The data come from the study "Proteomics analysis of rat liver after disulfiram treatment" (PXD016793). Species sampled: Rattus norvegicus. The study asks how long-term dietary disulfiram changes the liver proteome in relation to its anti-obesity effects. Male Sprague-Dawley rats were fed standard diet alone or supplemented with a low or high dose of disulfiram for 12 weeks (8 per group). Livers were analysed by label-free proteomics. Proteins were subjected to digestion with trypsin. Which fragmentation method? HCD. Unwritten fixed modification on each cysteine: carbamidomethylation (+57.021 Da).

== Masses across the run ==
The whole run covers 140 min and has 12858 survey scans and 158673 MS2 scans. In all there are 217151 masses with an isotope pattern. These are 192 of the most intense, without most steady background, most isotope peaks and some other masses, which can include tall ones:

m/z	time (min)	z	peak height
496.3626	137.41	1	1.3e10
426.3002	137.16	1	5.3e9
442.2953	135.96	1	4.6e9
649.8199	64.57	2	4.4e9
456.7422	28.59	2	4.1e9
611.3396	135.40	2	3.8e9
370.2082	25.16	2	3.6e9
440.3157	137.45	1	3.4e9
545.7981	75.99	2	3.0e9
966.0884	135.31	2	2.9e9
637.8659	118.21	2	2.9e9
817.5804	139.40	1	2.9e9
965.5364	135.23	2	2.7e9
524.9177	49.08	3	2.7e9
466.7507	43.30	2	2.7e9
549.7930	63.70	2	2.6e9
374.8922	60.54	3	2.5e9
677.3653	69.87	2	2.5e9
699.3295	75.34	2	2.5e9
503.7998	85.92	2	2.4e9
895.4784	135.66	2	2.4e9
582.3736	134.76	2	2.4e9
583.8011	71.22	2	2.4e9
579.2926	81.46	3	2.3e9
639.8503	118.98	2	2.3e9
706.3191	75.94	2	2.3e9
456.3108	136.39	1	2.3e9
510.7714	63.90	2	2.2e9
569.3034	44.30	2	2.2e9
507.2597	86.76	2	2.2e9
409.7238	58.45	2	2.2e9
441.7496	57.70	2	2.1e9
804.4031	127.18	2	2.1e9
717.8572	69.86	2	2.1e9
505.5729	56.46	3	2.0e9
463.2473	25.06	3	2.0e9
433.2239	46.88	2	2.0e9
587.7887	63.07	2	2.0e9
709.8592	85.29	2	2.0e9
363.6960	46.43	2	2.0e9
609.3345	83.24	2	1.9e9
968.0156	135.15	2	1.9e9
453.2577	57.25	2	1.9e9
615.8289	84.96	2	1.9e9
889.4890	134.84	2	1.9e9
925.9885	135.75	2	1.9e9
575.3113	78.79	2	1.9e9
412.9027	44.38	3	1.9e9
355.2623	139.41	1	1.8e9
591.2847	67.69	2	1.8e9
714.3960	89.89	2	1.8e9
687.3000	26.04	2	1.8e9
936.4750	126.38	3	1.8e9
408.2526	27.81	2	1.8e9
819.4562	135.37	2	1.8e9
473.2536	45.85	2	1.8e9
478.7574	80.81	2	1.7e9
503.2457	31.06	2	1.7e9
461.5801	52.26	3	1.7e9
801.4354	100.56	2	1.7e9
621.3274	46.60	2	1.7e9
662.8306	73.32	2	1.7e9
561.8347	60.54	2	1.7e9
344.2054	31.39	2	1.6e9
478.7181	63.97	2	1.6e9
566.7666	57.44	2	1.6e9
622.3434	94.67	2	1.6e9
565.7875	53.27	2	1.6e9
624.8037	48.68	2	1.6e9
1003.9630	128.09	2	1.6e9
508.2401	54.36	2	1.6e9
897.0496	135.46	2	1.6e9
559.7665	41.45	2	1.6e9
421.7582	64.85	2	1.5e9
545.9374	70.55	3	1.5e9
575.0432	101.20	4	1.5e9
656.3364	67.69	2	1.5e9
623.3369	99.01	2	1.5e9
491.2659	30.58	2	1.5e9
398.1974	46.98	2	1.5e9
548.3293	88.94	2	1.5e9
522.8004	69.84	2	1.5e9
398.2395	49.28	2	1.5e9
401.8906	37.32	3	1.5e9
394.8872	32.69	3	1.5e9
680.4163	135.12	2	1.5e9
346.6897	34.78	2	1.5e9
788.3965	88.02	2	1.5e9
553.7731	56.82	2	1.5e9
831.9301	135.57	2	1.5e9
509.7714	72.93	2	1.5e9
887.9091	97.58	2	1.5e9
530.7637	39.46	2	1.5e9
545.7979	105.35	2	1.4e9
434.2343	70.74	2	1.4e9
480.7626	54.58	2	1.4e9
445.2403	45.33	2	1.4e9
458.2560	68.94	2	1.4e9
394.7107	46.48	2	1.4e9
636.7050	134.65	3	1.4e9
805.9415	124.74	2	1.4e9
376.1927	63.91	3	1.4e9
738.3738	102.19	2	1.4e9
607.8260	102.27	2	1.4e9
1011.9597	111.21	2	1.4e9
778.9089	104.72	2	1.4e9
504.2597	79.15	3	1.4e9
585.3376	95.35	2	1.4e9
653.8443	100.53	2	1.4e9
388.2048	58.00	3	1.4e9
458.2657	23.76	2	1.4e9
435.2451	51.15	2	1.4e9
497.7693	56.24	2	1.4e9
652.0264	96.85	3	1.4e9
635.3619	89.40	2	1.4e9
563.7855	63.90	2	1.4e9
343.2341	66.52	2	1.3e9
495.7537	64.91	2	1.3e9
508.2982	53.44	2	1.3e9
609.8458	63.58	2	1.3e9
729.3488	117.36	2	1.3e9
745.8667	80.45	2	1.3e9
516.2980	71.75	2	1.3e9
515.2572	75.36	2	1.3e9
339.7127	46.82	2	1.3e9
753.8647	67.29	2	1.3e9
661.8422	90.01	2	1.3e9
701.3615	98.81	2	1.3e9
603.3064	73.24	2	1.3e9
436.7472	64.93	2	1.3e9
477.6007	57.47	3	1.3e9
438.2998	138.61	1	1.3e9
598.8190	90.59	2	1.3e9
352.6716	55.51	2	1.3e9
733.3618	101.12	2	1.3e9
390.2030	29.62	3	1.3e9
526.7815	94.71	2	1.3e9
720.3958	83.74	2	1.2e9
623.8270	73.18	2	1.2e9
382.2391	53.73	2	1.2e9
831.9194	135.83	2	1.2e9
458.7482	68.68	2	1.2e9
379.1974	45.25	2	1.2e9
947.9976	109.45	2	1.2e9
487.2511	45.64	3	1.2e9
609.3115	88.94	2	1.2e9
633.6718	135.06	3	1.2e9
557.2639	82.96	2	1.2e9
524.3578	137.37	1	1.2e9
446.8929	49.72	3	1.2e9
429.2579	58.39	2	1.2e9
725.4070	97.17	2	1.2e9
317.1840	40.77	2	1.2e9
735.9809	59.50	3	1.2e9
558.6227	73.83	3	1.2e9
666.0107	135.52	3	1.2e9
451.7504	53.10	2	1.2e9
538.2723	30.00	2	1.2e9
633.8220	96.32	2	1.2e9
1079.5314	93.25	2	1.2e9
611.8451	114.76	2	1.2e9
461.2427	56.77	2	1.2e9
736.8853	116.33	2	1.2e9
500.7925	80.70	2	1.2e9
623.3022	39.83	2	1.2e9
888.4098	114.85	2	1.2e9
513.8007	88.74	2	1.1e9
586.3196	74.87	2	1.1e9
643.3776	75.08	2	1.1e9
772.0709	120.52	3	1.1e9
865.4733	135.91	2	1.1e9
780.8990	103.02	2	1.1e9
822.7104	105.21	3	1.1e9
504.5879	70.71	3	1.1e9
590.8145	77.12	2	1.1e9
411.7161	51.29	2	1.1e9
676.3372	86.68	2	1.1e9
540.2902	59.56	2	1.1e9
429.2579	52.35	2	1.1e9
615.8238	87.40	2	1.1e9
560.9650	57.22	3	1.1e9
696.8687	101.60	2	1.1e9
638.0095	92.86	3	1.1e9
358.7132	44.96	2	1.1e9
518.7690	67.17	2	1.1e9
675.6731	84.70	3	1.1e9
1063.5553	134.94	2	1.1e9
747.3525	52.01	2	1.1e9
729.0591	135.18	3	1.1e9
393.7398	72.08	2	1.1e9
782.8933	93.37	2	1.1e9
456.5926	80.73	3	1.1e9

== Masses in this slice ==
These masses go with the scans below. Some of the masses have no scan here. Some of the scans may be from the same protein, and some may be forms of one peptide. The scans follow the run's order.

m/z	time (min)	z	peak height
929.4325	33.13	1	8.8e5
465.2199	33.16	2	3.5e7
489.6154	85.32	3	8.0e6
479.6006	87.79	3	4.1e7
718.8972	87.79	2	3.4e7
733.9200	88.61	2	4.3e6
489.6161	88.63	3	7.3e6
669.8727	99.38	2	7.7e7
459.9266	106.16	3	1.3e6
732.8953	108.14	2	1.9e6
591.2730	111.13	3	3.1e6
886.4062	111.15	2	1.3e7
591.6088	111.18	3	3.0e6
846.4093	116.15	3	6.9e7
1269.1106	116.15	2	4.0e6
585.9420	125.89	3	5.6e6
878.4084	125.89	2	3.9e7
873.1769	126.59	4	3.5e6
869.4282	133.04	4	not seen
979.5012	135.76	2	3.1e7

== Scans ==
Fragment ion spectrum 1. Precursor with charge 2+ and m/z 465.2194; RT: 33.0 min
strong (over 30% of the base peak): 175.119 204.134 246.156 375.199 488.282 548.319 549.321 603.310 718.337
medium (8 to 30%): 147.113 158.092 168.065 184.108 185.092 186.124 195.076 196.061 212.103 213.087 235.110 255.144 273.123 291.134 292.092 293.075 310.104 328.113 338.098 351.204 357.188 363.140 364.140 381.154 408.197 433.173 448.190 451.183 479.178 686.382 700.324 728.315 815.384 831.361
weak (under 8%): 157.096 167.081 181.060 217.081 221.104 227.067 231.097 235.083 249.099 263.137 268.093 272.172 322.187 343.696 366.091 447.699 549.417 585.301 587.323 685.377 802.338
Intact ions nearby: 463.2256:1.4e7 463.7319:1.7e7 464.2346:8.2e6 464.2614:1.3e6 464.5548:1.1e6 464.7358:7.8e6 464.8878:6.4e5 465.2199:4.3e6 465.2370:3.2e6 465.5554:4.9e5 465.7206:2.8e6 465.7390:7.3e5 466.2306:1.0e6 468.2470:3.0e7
Rank 1: NPDDLEAR
How sure: very strong
Annotated peaks: [(175.119, "y1 +R"), (246.156, "y2 +A"), (375.199, "y3 +E"), (488.282, "y4 +L"), (603.310, "y5 +D"), (718.337, "y6 +D"), (815.384, "y7 +P"), (408.197, "y7++"), (212.103, "b2 +NP"), (158.092, "y1-NH3"), (357.188, "y3-H2O"), (585.301, "y5-H2O"), (700.324, "y6-H2O"), (195.076, "b2-NH3"), (310.104, "b3-NH3"), (184.108, "a2"), (185.092, "int PD-CO"), (213.087, "int PD"), (328.113, "int PDD")]

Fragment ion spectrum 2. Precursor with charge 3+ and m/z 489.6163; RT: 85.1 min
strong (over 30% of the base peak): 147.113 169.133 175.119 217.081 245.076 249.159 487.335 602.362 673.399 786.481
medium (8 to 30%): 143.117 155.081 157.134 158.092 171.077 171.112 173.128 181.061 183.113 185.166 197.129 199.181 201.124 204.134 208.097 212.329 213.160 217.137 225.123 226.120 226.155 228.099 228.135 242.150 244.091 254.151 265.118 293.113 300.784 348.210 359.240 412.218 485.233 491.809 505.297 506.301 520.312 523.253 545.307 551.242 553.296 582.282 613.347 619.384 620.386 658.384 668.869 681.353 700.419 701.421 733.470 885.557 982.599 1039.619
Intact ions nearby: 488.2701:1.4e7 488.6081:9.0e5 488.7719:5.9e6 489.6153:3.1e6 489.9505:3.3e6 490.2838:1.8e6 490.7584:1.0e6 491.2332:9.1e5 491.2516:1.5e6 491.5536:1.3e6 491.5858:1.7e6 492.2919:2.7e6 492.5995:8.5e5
Rank 1: IQDAGPVLADALRK
How sure: very strong
Annotated peaks: [(147.113, "y1 +K"), (487.335, "y4 +ALR"), (602.362, "y5 +D"), (673.399, "y6 +A"), (786.481, "y7 +L"), (885.557, "y8 +V"), (982.599, "y9 +P"), (491.809, "y9++"), (1039.619, "y10 +G"), (520.312, "y10++"), (613.347, "y12++ +DA"), (242.150, "b2 +IQ"), (485.233, "b5 +DAG"), (582.282, "b6 +P"), (681.353, "b7 +V"), (668.869, "y13-NH3++"), (225.123, "b2-NH3"), (226.120, "int AGP"), (244.091, "int DAG"), (254.151, "int GPV")]

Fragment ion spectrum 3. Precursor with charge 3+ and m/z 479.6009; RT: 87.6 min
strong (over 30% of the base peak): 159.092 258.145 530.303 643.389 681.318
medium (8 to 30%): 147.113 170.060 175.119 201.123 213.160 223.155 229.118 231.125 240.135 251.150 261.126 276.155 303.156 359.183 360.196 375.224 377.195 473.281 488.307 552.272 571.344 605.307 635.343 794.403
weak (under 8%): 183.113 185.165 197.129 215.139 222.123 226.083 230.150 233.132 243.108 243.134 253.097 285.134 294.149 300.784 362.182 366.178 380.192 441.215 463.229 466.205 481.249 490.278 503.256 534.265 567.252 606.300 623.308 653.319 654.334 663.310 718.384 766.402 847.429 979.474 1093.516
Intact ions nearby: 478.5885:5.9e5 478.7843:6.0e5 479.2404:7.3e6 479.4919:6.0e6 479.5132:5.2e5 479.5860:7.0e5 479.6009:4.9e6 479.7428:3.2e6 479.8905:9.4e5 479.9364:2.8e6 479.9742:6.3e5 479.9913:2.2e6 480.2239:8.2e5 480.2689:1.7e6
Rank 1: HLETAEILGANIR
How sure: very strong
Annotated peaks: [(175.119, "y1 +R"), (473.281, "y4 +ANI"), (530.303, "y5 +G"), (643.389, "y6 +L"), (251.150, "b2 +HL"), (380.192, "b3 +E"), (552.272, "b5 +TA"), (681.318, "b6 +E"), (794.403, "b7 +I"), (362.182, "b3-H2O"), (463.229, "b4-H2O"), (534.265, "b5-H2O"), (663.310, "b6-H2O"), (223.155, "a2"), (243.108, "int GAN")]

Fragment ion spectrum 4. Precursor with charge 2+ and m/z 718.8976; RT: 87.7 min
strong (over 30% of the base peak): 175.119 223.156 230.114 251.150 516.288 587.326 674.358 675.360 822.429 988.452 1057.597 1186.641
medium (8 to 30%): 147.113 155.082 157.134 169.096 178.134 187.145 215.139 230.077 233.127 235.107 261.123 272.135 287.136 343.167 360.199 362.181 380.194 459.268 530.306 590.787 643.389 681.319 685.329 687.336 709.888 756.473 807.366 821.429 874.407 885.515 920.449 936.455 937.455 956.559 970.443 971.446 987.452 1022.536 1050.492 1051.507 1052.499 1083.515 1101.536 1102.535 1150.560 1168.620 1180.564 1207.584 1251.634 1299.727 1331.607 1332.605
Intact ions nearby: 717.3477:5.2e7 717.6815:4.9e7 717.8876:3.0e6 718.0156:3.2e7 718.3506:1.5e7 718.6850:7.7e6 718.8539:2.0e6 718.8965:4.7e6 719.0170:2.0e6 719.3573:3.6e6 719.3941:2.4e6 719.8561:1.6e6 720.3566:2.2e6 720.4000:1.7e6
Same neutral mass as scan 3, in a different charge state and at about the same time. Shared peaks include that scan's b2, b3, b6, y1, y5 and y6.
Rank 1: HLETAEILGANIR
How sure: very strong
Annotated peaks: [(175.119, "y1 +R"), (530.306, "y5"), (643.389, "y6 +L"), (756.473, "y7 +I"), (885.515, "y8 +E"), (956.559, "y9 +A"), (1057.597, "y10 +T"), (1186.641, "y11 +E"), (1299.727, "y12 +L"), (251.150, "b2 +HL"), (380.194, "b3 +E"), (681.319, "b6 +TAE"), (362.181, "b3-H2O"), (223.156, "a2"), (709.888, "precursor-H2O++")]
Likely co-fragmented peptide: LTGFHETSNINDFSAGVANR (3+), giving b2 215.139, y3 360.199, y4 459.268, y5 516.288, y6 587.326, y7 674.358, b6 685.329, y8 821.429, y9 936.455, b9 987.452, y10 1050.492

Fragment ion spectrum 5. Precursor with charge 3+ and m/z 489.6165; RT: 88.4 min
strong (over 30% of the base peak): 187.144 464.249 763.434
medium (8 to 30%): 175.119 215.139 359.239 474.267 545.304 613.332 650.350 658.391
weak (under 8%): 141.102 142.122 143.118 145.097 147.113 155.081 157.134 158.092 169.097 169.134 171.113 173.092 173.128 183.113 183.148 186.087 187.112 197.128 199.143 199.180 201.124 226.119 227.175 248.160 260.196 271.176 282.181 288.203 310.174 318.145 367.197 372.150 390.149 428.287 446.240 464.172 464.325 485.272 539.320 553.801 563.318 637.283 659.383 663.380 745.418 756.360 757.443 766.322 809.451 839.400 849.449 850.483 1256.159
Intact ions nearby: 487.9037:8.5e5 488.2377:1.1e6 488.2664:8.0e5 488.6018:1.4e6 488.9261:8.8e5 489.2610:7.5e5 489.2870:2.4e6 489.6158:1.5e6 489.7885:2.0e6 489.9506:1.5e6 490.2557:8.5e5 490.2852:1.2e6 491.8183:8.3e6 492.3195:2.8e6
Rank 1: KIQDAGPVLADALR
How sure: very strong
Annotated peaks: [(175.119, "y1 +R"), (288.203, "y2 +L"), (359.239, "y3 +A"), (474.267, "y4 +D"), (545.304, "y5 +A"), (658.391, "y6 +L"), (485.272, "b4"), (613.332, "b6 +AG"), (809.451, "b8 +PV"), (158.092, "y1-NH3"), (271.176, "y2-NH3")]

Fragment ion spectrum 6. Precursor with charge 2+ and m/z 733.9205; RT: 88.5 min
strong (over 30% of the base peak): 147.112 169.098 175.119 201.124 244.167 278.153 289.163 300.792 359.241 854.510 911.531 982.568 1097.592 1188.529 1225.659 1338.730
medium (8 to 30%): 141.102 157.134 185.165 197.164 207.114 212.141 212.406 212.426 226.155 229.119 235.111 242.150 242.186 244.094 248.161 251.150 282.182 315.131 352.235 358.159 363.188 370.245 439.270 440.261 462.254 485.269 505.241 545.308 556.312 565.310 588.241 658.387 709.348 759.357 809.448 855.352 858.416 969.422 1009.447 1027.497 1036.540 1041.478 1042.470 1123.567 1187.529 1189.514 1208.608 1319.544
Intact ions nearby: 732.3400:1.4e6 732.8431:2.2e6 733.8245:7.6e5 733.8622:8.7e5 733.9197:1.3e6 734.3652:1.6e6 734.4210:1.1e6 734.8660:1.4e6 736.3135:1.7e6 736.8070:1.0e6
Same neutral mass as scan 5, at another charge and at about the same time. Recurring here: that scan's b4, b8, y1, y3, y5 and y6.
Rank 1: KIQDAGPVLADALR
How sure: very strong
Annotated peaks: [(175.119, "y1 +R"), (359.241, "y3 +AL"), (545.308, "y5 +AD"), (658.387, "y6 +L"), (854.510, "y8 +PV"), (911.531, "y9 +G"), (982.568, "y10 +A"), (1097.592, "y11 +D"), (1225.659, "y12 +Q"), (1338.730, "y13 +I"), (242.186, "b2 +KI"), (370.245, "b3 +Q"), (485.269, "b4 +D"), (556.312, "b5 +A"), (809.448, "b8 +GPV"), (352.235, "b3-H2O"), (242.150, "int IQ"), (244.094, "int QD"), (315.131, "int QDA")]

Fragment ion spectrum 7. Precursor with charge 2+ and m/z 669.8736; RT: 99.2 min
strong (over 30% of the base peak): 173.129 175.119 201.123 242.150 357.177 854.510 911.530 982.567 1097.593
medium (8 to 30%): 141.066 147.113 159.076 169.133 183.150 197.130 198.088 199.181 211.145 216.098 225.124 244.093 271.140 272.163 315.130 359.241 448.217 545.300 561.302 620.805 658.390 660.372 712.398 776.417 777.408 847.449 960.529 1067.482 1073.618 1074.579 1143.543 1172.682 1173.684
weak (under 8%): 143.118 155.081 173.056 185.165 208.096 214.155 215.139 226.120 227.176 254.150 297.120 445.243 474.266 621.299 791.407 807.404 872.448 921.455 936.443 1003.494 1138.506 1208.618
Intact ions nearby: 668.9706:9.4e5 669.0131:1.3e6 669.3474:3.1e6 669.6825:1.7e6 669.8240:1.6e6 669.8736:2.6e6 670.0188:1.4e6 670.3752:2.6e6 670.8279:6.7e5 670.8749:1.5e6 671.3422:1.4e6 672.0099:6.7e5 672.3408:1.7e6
Compared with scan 6, this peptide measures about 128.09 Da lighter. Recurring here: that scan's y1, y3, y5, y6, y8, y9, y10 and y11. Shifted by that mass: scan 6's b3 to 242.150 (b2 here), b4 to 357.177 (b3 here).
Rank 1: IQDAGPVLADALR
How sure: very strong
Annotated peaks: [(175.119, "y1 +R"), (359.241, "y3 +AL"), (474.266, "y4 +D"), (545.300, "y5 +A"), (658.390, "y6 +L"), (854.510, "y8 +PV"), (911.530, "y9 +G"), (982.567, "y10 +A"), (1097.593, "y11 +D"), (242.150, "b2 +IQ"), (357.177, "b3 +D"), (1208.618, "y12-NH3"), (225.124, "b2-NH3"), (777.408, "b8-NH3"), (214.155, "a2"), (155.081, "int GP"), (169.133, "int PV-CO"), (197.130, "int PV"), (216.098, "int QD-CO"), (226.120, "int AGP"), (244.093, "int QD"), (254.150, "int GPV"), (315.130, "int QDA")]

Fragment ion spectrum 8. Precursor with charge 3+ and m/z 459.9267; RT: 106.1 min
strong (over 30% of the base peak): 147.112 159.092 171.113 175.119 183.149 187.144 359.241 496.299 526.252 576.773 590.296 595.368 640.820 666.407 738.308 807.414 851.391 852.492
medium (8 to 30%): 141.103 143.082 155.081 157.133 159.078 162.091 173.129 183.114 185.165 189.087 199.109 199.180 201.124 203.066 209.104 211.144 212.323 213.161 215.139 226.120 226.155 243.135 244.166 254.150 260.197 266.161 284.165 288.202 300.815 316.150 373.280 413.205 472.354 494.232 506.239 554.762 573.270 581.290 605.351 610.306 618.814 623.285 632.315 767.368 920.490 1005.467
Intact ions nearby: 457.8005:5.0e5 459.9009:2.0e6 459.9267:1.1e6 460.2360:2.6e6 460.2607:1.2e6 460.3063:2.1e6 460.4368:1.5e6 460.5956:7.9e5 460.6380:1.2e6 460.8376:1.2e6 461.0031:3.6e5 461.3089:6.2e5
Rank 1: PISDIWAVHALR
How sure: very strong
Annotated peaks: [(175.119, "y1 +R"), (288.202, "y2 +L"), (359.241, "y3 +A"), (496.299, "y4 +H"), (595.368, "y5 +V"), (666.407, "y6 +A"), (852.492, "y7 +W"), (211.144, "b2 +PI"), (413.205, "b4 +SD"), (183.149, "a2"), (316.150, "int ISD"), (159.092, "W immonium")]

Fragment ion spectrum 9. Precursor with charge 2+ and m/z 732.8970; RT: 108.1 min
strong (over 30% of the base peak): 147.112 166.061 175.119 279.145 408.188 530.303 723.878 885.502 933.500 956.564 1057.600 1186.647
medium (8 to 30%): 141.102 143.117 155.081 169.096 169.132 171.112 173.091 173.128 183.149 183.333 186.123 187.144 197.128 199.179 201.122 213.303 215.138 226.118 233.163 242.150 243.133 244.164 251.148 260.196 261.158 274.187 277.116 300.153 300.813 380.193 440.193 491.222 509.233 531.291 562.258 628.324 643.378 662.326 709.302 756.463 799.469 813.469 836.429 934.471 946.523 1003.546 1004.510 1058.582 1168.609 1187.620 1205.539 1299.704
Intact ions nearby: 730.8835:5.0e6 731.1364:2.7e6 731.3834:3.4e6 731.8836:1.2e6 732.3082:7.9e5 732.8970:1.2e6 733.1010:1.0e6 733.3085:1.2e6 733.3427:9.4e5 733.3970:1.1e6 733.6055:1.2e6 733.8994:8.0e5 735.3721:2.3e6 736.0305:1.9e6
Against scan 3, this peptide measures about 28.00 Da heavier. Shared peaks include scan 3's y1, y5 and y6. Moved by the same mass: that scan's b2 to 279.145, b3 to 408.188, b6 to 709.302.
Rank 1: [Formyl]-HLETAEILGANIR
How sure: strong
Annotated peaks: [(175.119, "y1 +R"), (530.303, "y5"), (643.378, "y6 +L"), (756.463, "y7 +I"), (885.502, "y8 +E"), (956.564, "y9 +A"), (1057.600, "y10 +T"), (1186.647, "y11 +E"), (1299.704, "y12 +L"), (166.061, "b1 +[Formyl]-H"), (279.145, "b2 +L"), (408.188, "b3 +E"), (509.233, "b4 +T"), (709.302, "b6 +AE"), (1168.609, "y11-H2O"), (491.222, "b4-H2O"), (562.258, "b5-H2O"), (251.148, "a2"), (380.193, "a3"), (723.878, "precursor-H2O++"), (143.117, "int LG-CO"), (155.081, "int TA-H2O"), (171.112, "int LG"), (173.091, "int TA"), (215.138, "int LE-CO"), (242.150, "int LGA"), (243.133, "int LE")]

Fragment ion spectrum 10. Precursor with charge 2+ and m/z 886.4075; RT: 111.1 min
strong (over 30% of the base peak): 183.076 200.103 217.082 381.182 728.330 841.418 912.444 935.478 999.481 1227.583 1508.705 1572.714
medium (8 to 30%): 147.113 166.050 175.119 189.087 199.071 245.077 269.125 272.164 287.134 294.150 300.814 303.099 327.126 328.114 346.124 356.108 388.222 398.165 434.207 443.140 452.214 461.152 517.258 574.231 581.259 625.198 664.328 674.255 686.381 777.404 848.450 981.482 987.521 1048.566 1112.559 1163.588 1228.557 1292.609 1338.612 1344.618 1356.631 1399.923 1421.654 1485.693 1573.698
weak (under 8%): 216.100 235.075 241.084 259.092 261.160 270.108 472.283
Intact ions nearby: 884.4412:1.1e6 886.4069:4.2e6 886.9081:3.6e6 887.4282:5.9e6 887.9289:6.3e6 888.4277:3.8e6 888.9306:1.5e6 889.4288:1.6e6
Rank 1: AQSEEDLSALFEASM[Oxidation]K
How sure: very strong
Annotated peaks: [(147.113, "y1 +K"), (294.150, "y2 +M[Oxidation]"), (381.182, "y3 +S"), (452.214, "y4 +A"), (581.259, "y5 +E"), (728.330, "y6 +F"), (841.418, "y7 +L"), (912.444, "y8 +A"), (999.481, "y9 +S"), (1112.559, "y10 +L"), (1227.583, "y11 +D"), (1356.631, "y12 +E"), (1485.693, "y13 +E"), (1572.714, "y14 +S"), (200.103, "b2 +AQ"), (287.134, "b3 +S"), (434.207, "y4-H2O"), (517.258, "y5-CH4SO"), (664.328, "y6-CH4SO"), (848.450, "y8-CH4SO"), (935.478, "y9-CH4SO"), (981.482, "y9-H2O"), (1048.566, "y10-CH4SO"), (1163.588, "y11-CH4SO"), (1338.612, "y12-H2O"), (1508.705, "y14-CH4SO"), (183.076, "b2-NH3"), (269.125, "b3-H2O"), (270.108, "b3-NH3"), (398.165, "b4-H2O"), (189.087, "int SE-CO"), (199.071, "int SE-H2O"), (216.100, "int QS"), (217.082, "int SE"), (235.075, "int SM[Oxidation]"), (241.084, "int EE-H2O"), (245.077, "int ED"), (259.092, "int EE"), (261.160, "int LF"), (328.114, "int SEE-H2O"), (346.124, "int SEE"), (461.152, "int SEED")]

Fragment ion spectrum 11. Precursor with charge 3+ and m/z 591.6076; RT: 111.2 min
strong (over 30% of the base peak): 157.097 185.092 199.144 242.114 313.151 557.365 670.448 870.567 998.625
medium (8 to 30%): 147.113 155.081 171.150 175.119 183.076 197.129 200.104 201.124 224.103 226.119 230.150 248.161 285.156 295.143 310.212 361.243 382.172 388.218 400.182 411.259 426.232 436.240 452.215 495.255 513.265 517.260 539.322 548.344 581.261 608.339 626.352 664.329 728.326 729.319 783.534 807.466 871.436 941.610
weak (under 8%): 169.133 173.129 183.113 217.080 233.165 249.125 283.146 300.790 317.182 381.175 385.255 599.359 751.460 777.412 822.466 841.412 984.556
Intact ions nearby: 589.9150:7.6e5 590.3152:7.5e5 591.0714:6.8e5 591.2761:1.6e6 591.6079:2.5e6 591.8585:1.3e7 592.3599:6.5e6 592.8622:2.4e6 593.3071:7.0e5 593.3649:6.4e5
Rank 1: AQSEEDLSALFEASM[Oxidation]K with an M+1 precursor
How sure: strong
Annotated peaks: [(147.113, "y1 +K"), (381.175, "y3 +SM[Oxidation]"), (452.215, "y4 +A"), (581.261, "y5 +E"), (728.326, "y6 +F"), (841.412, "y7 +L"), (200.104, "b2 +AQ"), (230.150, "y2-CH4SO"), (317.182, "y3-CH4SO"), (388.218, "y4-CH4SO"), (517.260, "y5-CH4SO"), (664.329, "y6-CH4SO"), (777.412, "y7-CH4SO"), (183.076, "b2-NH3")]

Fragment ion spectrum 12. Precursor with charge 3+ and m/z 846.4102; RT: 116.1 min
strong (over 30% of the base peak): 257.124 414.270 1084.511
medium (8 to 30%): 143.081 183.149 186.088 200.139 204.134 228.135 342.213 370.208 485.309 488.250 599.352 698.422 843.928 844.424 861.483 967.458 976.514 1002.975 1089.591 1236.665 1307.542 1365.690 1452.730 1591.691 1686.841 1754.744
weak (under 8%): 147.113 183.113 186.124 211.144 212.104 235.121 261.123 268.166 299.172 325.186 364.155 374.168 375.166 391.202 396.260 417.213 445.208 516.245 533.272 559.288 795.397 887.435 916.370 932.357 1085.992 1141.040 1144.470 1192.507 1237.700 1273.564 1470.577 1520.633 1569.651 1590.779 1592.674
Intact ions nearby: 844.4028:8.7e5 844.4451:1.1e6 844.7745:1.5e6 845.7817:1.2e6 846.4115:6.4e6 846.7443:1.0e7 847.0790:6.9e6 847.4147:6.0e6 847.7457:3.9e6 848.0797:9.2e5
Rank 1: AANLYACSPHSEFLDYVNAPIGK
How sure: very strong
Annotated peaks: [(147.113, "y1 +K"), (204.134, "y2 +G"), (414.270, "y4 +PI"), (485.309, "y5 +A"), (599.352, "y6 +N"), (698.422, "y7 +V"), (861.483, "y8 +Y"), (976.514, "y9 +D"), (1089.591, "y10 +L"), (1236.665, "y11 +F"), (1365.690, "y12 +E"), (1452.730, "y13 +S"), (795.397, "y14++ +H"), (1686.841, "y15 +P"), (843.928, "y15++"), (887.435, "y16++ +S"), (967.458, "y17++ +C"), (1002.975, "y18++ +A"), (1084.511, "y19++ +Y"), (1141.040, "y20++ +L"), (143.081, "b2 +AA"), (257.124, "b3 +N"), (370.208, "b4 +L"), (533.272, "b5 +Y"), (186.124, "y2-H2O"), (396.260, "y4-H2O"), (516.245, "b5-NH3"), (342.213, "a4"), (183.149, "int PI-CO"), (186.088, "int AN"), (200.139, "int NL-CO"), (211.144, "int PI"), (228.135, "int NL"), (235.121, "int PH"), (268.166, "int PIG"), (299.172, "int ANL"), (844.424, "y15++ isotope")]

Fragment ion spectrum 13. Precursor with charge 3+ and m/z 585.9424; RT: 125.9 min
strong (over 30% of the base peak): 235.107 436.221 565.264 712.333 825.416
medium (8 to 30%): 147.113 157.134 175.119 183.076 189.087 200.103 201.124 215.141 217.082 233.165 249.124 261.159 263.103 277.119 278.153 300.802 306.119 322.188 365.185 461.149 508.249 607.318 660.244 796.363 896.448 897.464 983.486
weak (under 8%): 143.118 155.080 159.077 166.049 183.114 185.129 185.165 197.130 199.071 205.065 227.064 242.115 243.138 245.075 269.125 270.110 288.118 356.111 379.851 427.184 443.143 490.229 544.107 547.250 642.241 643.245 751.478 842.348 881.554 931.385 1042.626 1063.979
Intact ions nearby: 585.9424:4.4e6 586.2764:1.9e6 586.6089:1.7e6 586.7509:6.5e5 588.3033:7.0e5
Compared with scan 10, the neutral mass is about 16.00 Da lighter. Recurring here: that scan's b2 and y1. Shifted by that mass: scan 10's y2 to 278.153, y3 to 365.185, y4 to 436.221, y5 to 565.264, y6 to 712.333.
Rank 1: AQSEEDLSALFEASMK
How sure: very strong
Annotated peaks: [(147.113, "y1 +K"), (278.153, "y2 +M"), (365.185, "y3 +S"), (436.221, "y4 +A"), (565.264, "y5 +E"), (712.333, "y6 +F"), (825.416, "y7 +L"), (896.448, "y8 +A"), (983.486, "y9 +S"), (200.103, "b2 +AQ"), (660.244, "b6"), (547.250, "y5-H2O"), (183.076, "b2-NH3"), (269.125, "b3-H2O"), (270.110, "b3-NH3"), (642.241, "b6-H2O"), (842.348, "b8-H2O"), (157.134, "int AL-CO"), (159.077, "int SA"), (183.114, "int LS-H2O"), (185.129, "int AL"), (189.087, "int SE-CO"), (199.071, "int SE-H2O"), (201.124, "int LS"), (217.082, "int SE"), (227.064, "int ED-H2O"), (233.165, "int LF-CO"), (245.075, "int ED"), (249.124, "int FE-CO"), (261.159, "int LF"), (277.119, "int FE"), (288.118, "int EAS"), (461.149, "int SEED")]

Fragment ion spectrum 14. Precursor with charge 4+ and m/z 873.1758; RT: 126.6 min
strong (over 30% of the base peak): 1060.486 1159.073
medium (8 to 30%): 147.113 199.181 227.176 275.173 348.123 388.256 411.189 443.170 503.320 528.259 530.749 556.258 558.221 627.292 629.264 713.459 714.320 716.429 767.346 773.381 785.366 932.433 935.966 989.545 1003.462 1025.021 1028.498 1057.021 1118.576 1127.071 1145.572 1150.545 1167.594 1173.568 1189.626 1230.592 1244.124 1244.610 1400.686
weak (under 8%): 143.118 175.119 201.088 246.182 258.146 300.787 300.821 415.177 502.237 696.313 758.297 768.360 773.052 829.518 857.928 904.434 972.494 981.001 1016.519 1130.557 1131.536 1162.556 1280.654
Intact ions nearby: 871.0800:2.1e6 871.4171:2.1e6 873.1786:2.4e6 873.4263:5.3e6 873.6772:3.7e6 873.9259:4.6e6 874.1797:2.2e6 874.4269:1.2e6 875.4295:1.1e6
Rank 1: SSMHLASAFAGIGFGNAGVHLCHGM[Oxidation]SYPISGLVK
How sure: very strong
Annotated peaks: [(147.113, "y1 +K"), (246.182, "y2 +V"), (503.320, "y5 +SGL"), (713.459, "y7 +PI"), (1167.594, "y11"), (857.928, "y15++"), (935.966, "y17++ +GV"), (1028.498, "y19++ +NA"), (1057.021, "y20++ +G"), (1130.557, "y21++ +F"), (1159.073, "y22++ +G"), (773.052, "y22+++"), (1244.124, "y24++ +GI"), (1016.519, "y30+++"), (443.170, "b4"), (556.258, "b5 +L"), (627.292, "b6 +A"), (714.320, "b7 +S"), (785.366, "b8 +A"), (932.433, "b9 +F"), (1003.462, "b10 +A"), (502.237, "b10++"), (1060.486, "b11 +G"), (530.749, "b11++"), (1173.568, "b12 +I"), (1230.592, "b13 +G"), (1025.021, "y20-CH4SO++"), (1127.071, "y22-CH4SO++"), (1150.545, "y22-NH3++"), (696.313, "b7-H2O"), (767.346, "b8-H2O"), (415.177, "a4"), (528.259, "a5"), (904.434, "a9"), (258.146, "int ISG"), (773.381, "y22+++ isotope")]

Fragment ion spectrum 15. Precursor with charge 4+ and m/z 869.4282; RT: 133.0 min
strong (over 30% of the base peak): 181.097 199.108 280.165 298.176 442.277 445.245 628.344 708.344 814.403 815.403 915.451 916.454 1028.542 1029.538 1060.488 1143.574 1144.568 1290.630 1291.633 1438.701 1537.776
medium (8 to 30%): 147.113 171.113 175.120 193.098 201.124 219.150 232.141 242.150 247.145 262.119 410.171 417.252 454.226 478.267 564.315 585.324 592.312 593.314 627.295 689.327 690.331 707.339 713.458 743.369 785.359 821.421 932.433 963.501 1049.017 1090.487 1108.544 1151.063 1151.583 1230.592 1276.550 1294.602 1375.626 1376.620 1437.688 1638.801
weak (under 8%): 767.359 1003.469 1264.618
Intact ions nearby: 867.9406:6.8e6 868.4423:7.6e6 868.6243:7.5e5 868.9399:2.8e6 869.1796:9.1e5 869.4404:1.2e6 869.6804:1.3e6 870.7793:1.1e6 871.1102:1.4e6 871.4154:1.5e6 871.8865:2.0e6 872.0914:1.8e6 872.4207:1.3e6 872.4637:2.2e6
Rank 1: SSMHLASAFAGIGFGNAGVHLCHGMSYPISGLVK with an M+1 precursor
How sure: strong
Annotated peaks: [(147.113, "y1 +K"), (713.458, "y7"), (963.501, "y18++"), (1049.017, "y20++ +GN"), (1151.063, "y22++ +GF"), (627.295, "b6"), (785.359, "b8 +SA"), (932.433, "b9 +F"), (1003.469, "b10 +A"), (1060.488, "b11 +G"), (1230.592, "b13 +IG"), (689.327, "b14++ +F"), (767.359, "b8-H2O")]

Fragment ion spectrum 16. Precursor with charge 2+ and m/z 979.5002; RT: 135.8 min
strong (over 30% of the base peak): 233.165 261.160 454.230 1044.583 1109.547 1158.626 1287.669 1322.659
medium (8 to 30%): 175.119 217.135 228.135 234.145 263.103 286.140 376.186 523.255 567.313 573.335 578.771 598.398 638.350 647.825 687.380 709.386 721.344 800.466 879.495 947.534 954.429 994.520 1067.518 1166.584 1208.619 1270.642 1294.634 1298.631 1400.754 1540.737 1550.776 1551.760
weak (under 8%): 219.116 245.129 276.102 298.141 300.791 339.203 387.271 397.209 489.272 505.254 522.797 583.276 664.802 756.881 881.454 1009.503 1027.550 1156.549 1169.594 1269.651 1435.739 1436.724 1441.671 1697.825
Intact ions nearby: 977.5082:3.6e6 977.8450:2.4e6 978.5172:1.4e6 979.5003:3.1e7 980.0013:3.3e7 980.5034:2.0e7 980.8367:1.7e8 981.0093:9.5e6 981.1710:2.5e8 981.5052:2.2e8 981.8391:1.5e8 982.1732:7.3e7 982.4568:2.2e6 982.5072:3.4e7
Rank 1: FLFDLNVDDGLAALGYSK
How sure: very strong
Annotated peaks: [(234.145, "y2 +SK"), (397.209, "y3 +Y"), (454.230, "y4 +G"), (567.313, "y5 +L"), (638.350, "y6 +A"), (709.386, "y7 +A"), (879.495, "y9 +GL"), (994.520, "y10 +D"), (1109.547, "y11 +D"), (1208.619, "y12 +V"), (1322.659, "y13 +N"), (1435.739, "y14 +L"), (1550.776, "y15 +D"), (1697.825, "y16 +F"), (261.160, "b2 +FL"), (523.255, "b4 +FD"), (233.165, "a2"), (286.140, "int DGL"), (376.186, "int LFD"), (489.272, "int LFDL")]

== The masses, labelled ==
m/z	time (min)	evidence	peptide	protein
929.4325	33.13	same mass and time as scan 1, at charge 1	NPDDLEAR	Adhfe1
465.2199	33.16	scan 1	NPDDLEAR	Adhfe1
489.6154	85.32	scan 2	IQDAGPVLADALRK	Adhfe1
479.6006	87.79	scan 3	HLETAEILGANIR	Adhfe1
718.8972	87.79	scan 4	HLETAEILGANIR	Adhfe1
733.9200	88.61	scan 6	KIQDAGPVLADALR	Adhfe1
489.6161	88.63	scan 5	KIQDAGPVLADALR	Adhfe1
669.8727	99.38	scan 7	IQDAGPVLADALR	Adhfe1
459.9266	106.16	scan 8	PISDIWAVHALR	Adhfe1
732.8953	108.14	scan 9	[Formyl]-HLETAEILGANIR	Adhfe1
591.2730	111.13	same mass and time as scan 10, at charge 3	AQSEEDLSALFEASM[Oxidation]K	Adhfe1
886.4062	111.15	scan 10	AQSEEDLSALFEASM[Oxidation]K	Adhfe1
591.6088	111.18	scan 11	AQSEEDLSALFEASM[Oxidation]K with an M+1 precursor	Adhfe1
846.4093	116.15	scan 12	AANLYACSPHSEFLDYVNAPIGK	Adhfe1
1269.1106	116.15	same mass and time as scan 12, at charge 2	AANLYACSPHSEFLDYVNAPIGK	Adhfe1
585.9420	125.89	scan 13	AQSEEDLSALFEASMK	Adhfe1
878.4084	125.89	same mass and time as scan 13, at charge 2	AQSEEDLSALFEASMK	Adhfe1
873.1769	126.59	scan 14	SSMHLASAFAGIGFGNAGVHLCHGM[Oxidation]SYPISGLVK	Adhfe1
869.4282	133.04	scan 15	SSMHLASAFAGIGFGNAGVHLCHGMSYPISGLVK with an M+1 precursor	Adhfe1
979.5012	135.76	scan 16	FLFDLNVDDGLAALGYSK	Adhfe1

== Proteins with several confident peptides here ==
- Scans 1, 2, 3, 4, 5, 6, 7, 8, 9, 10, 11, 12, 13, 14, 15 and 16: 10 peptides of Hydroxyacid-oxoacid transhydrogenase, mitochondrial (Adhfe1, Q4QQW3). These scans cover residues 148-170, 277-288, 300-341, 380-392, 395-427 and 450-465 of its 467 residues.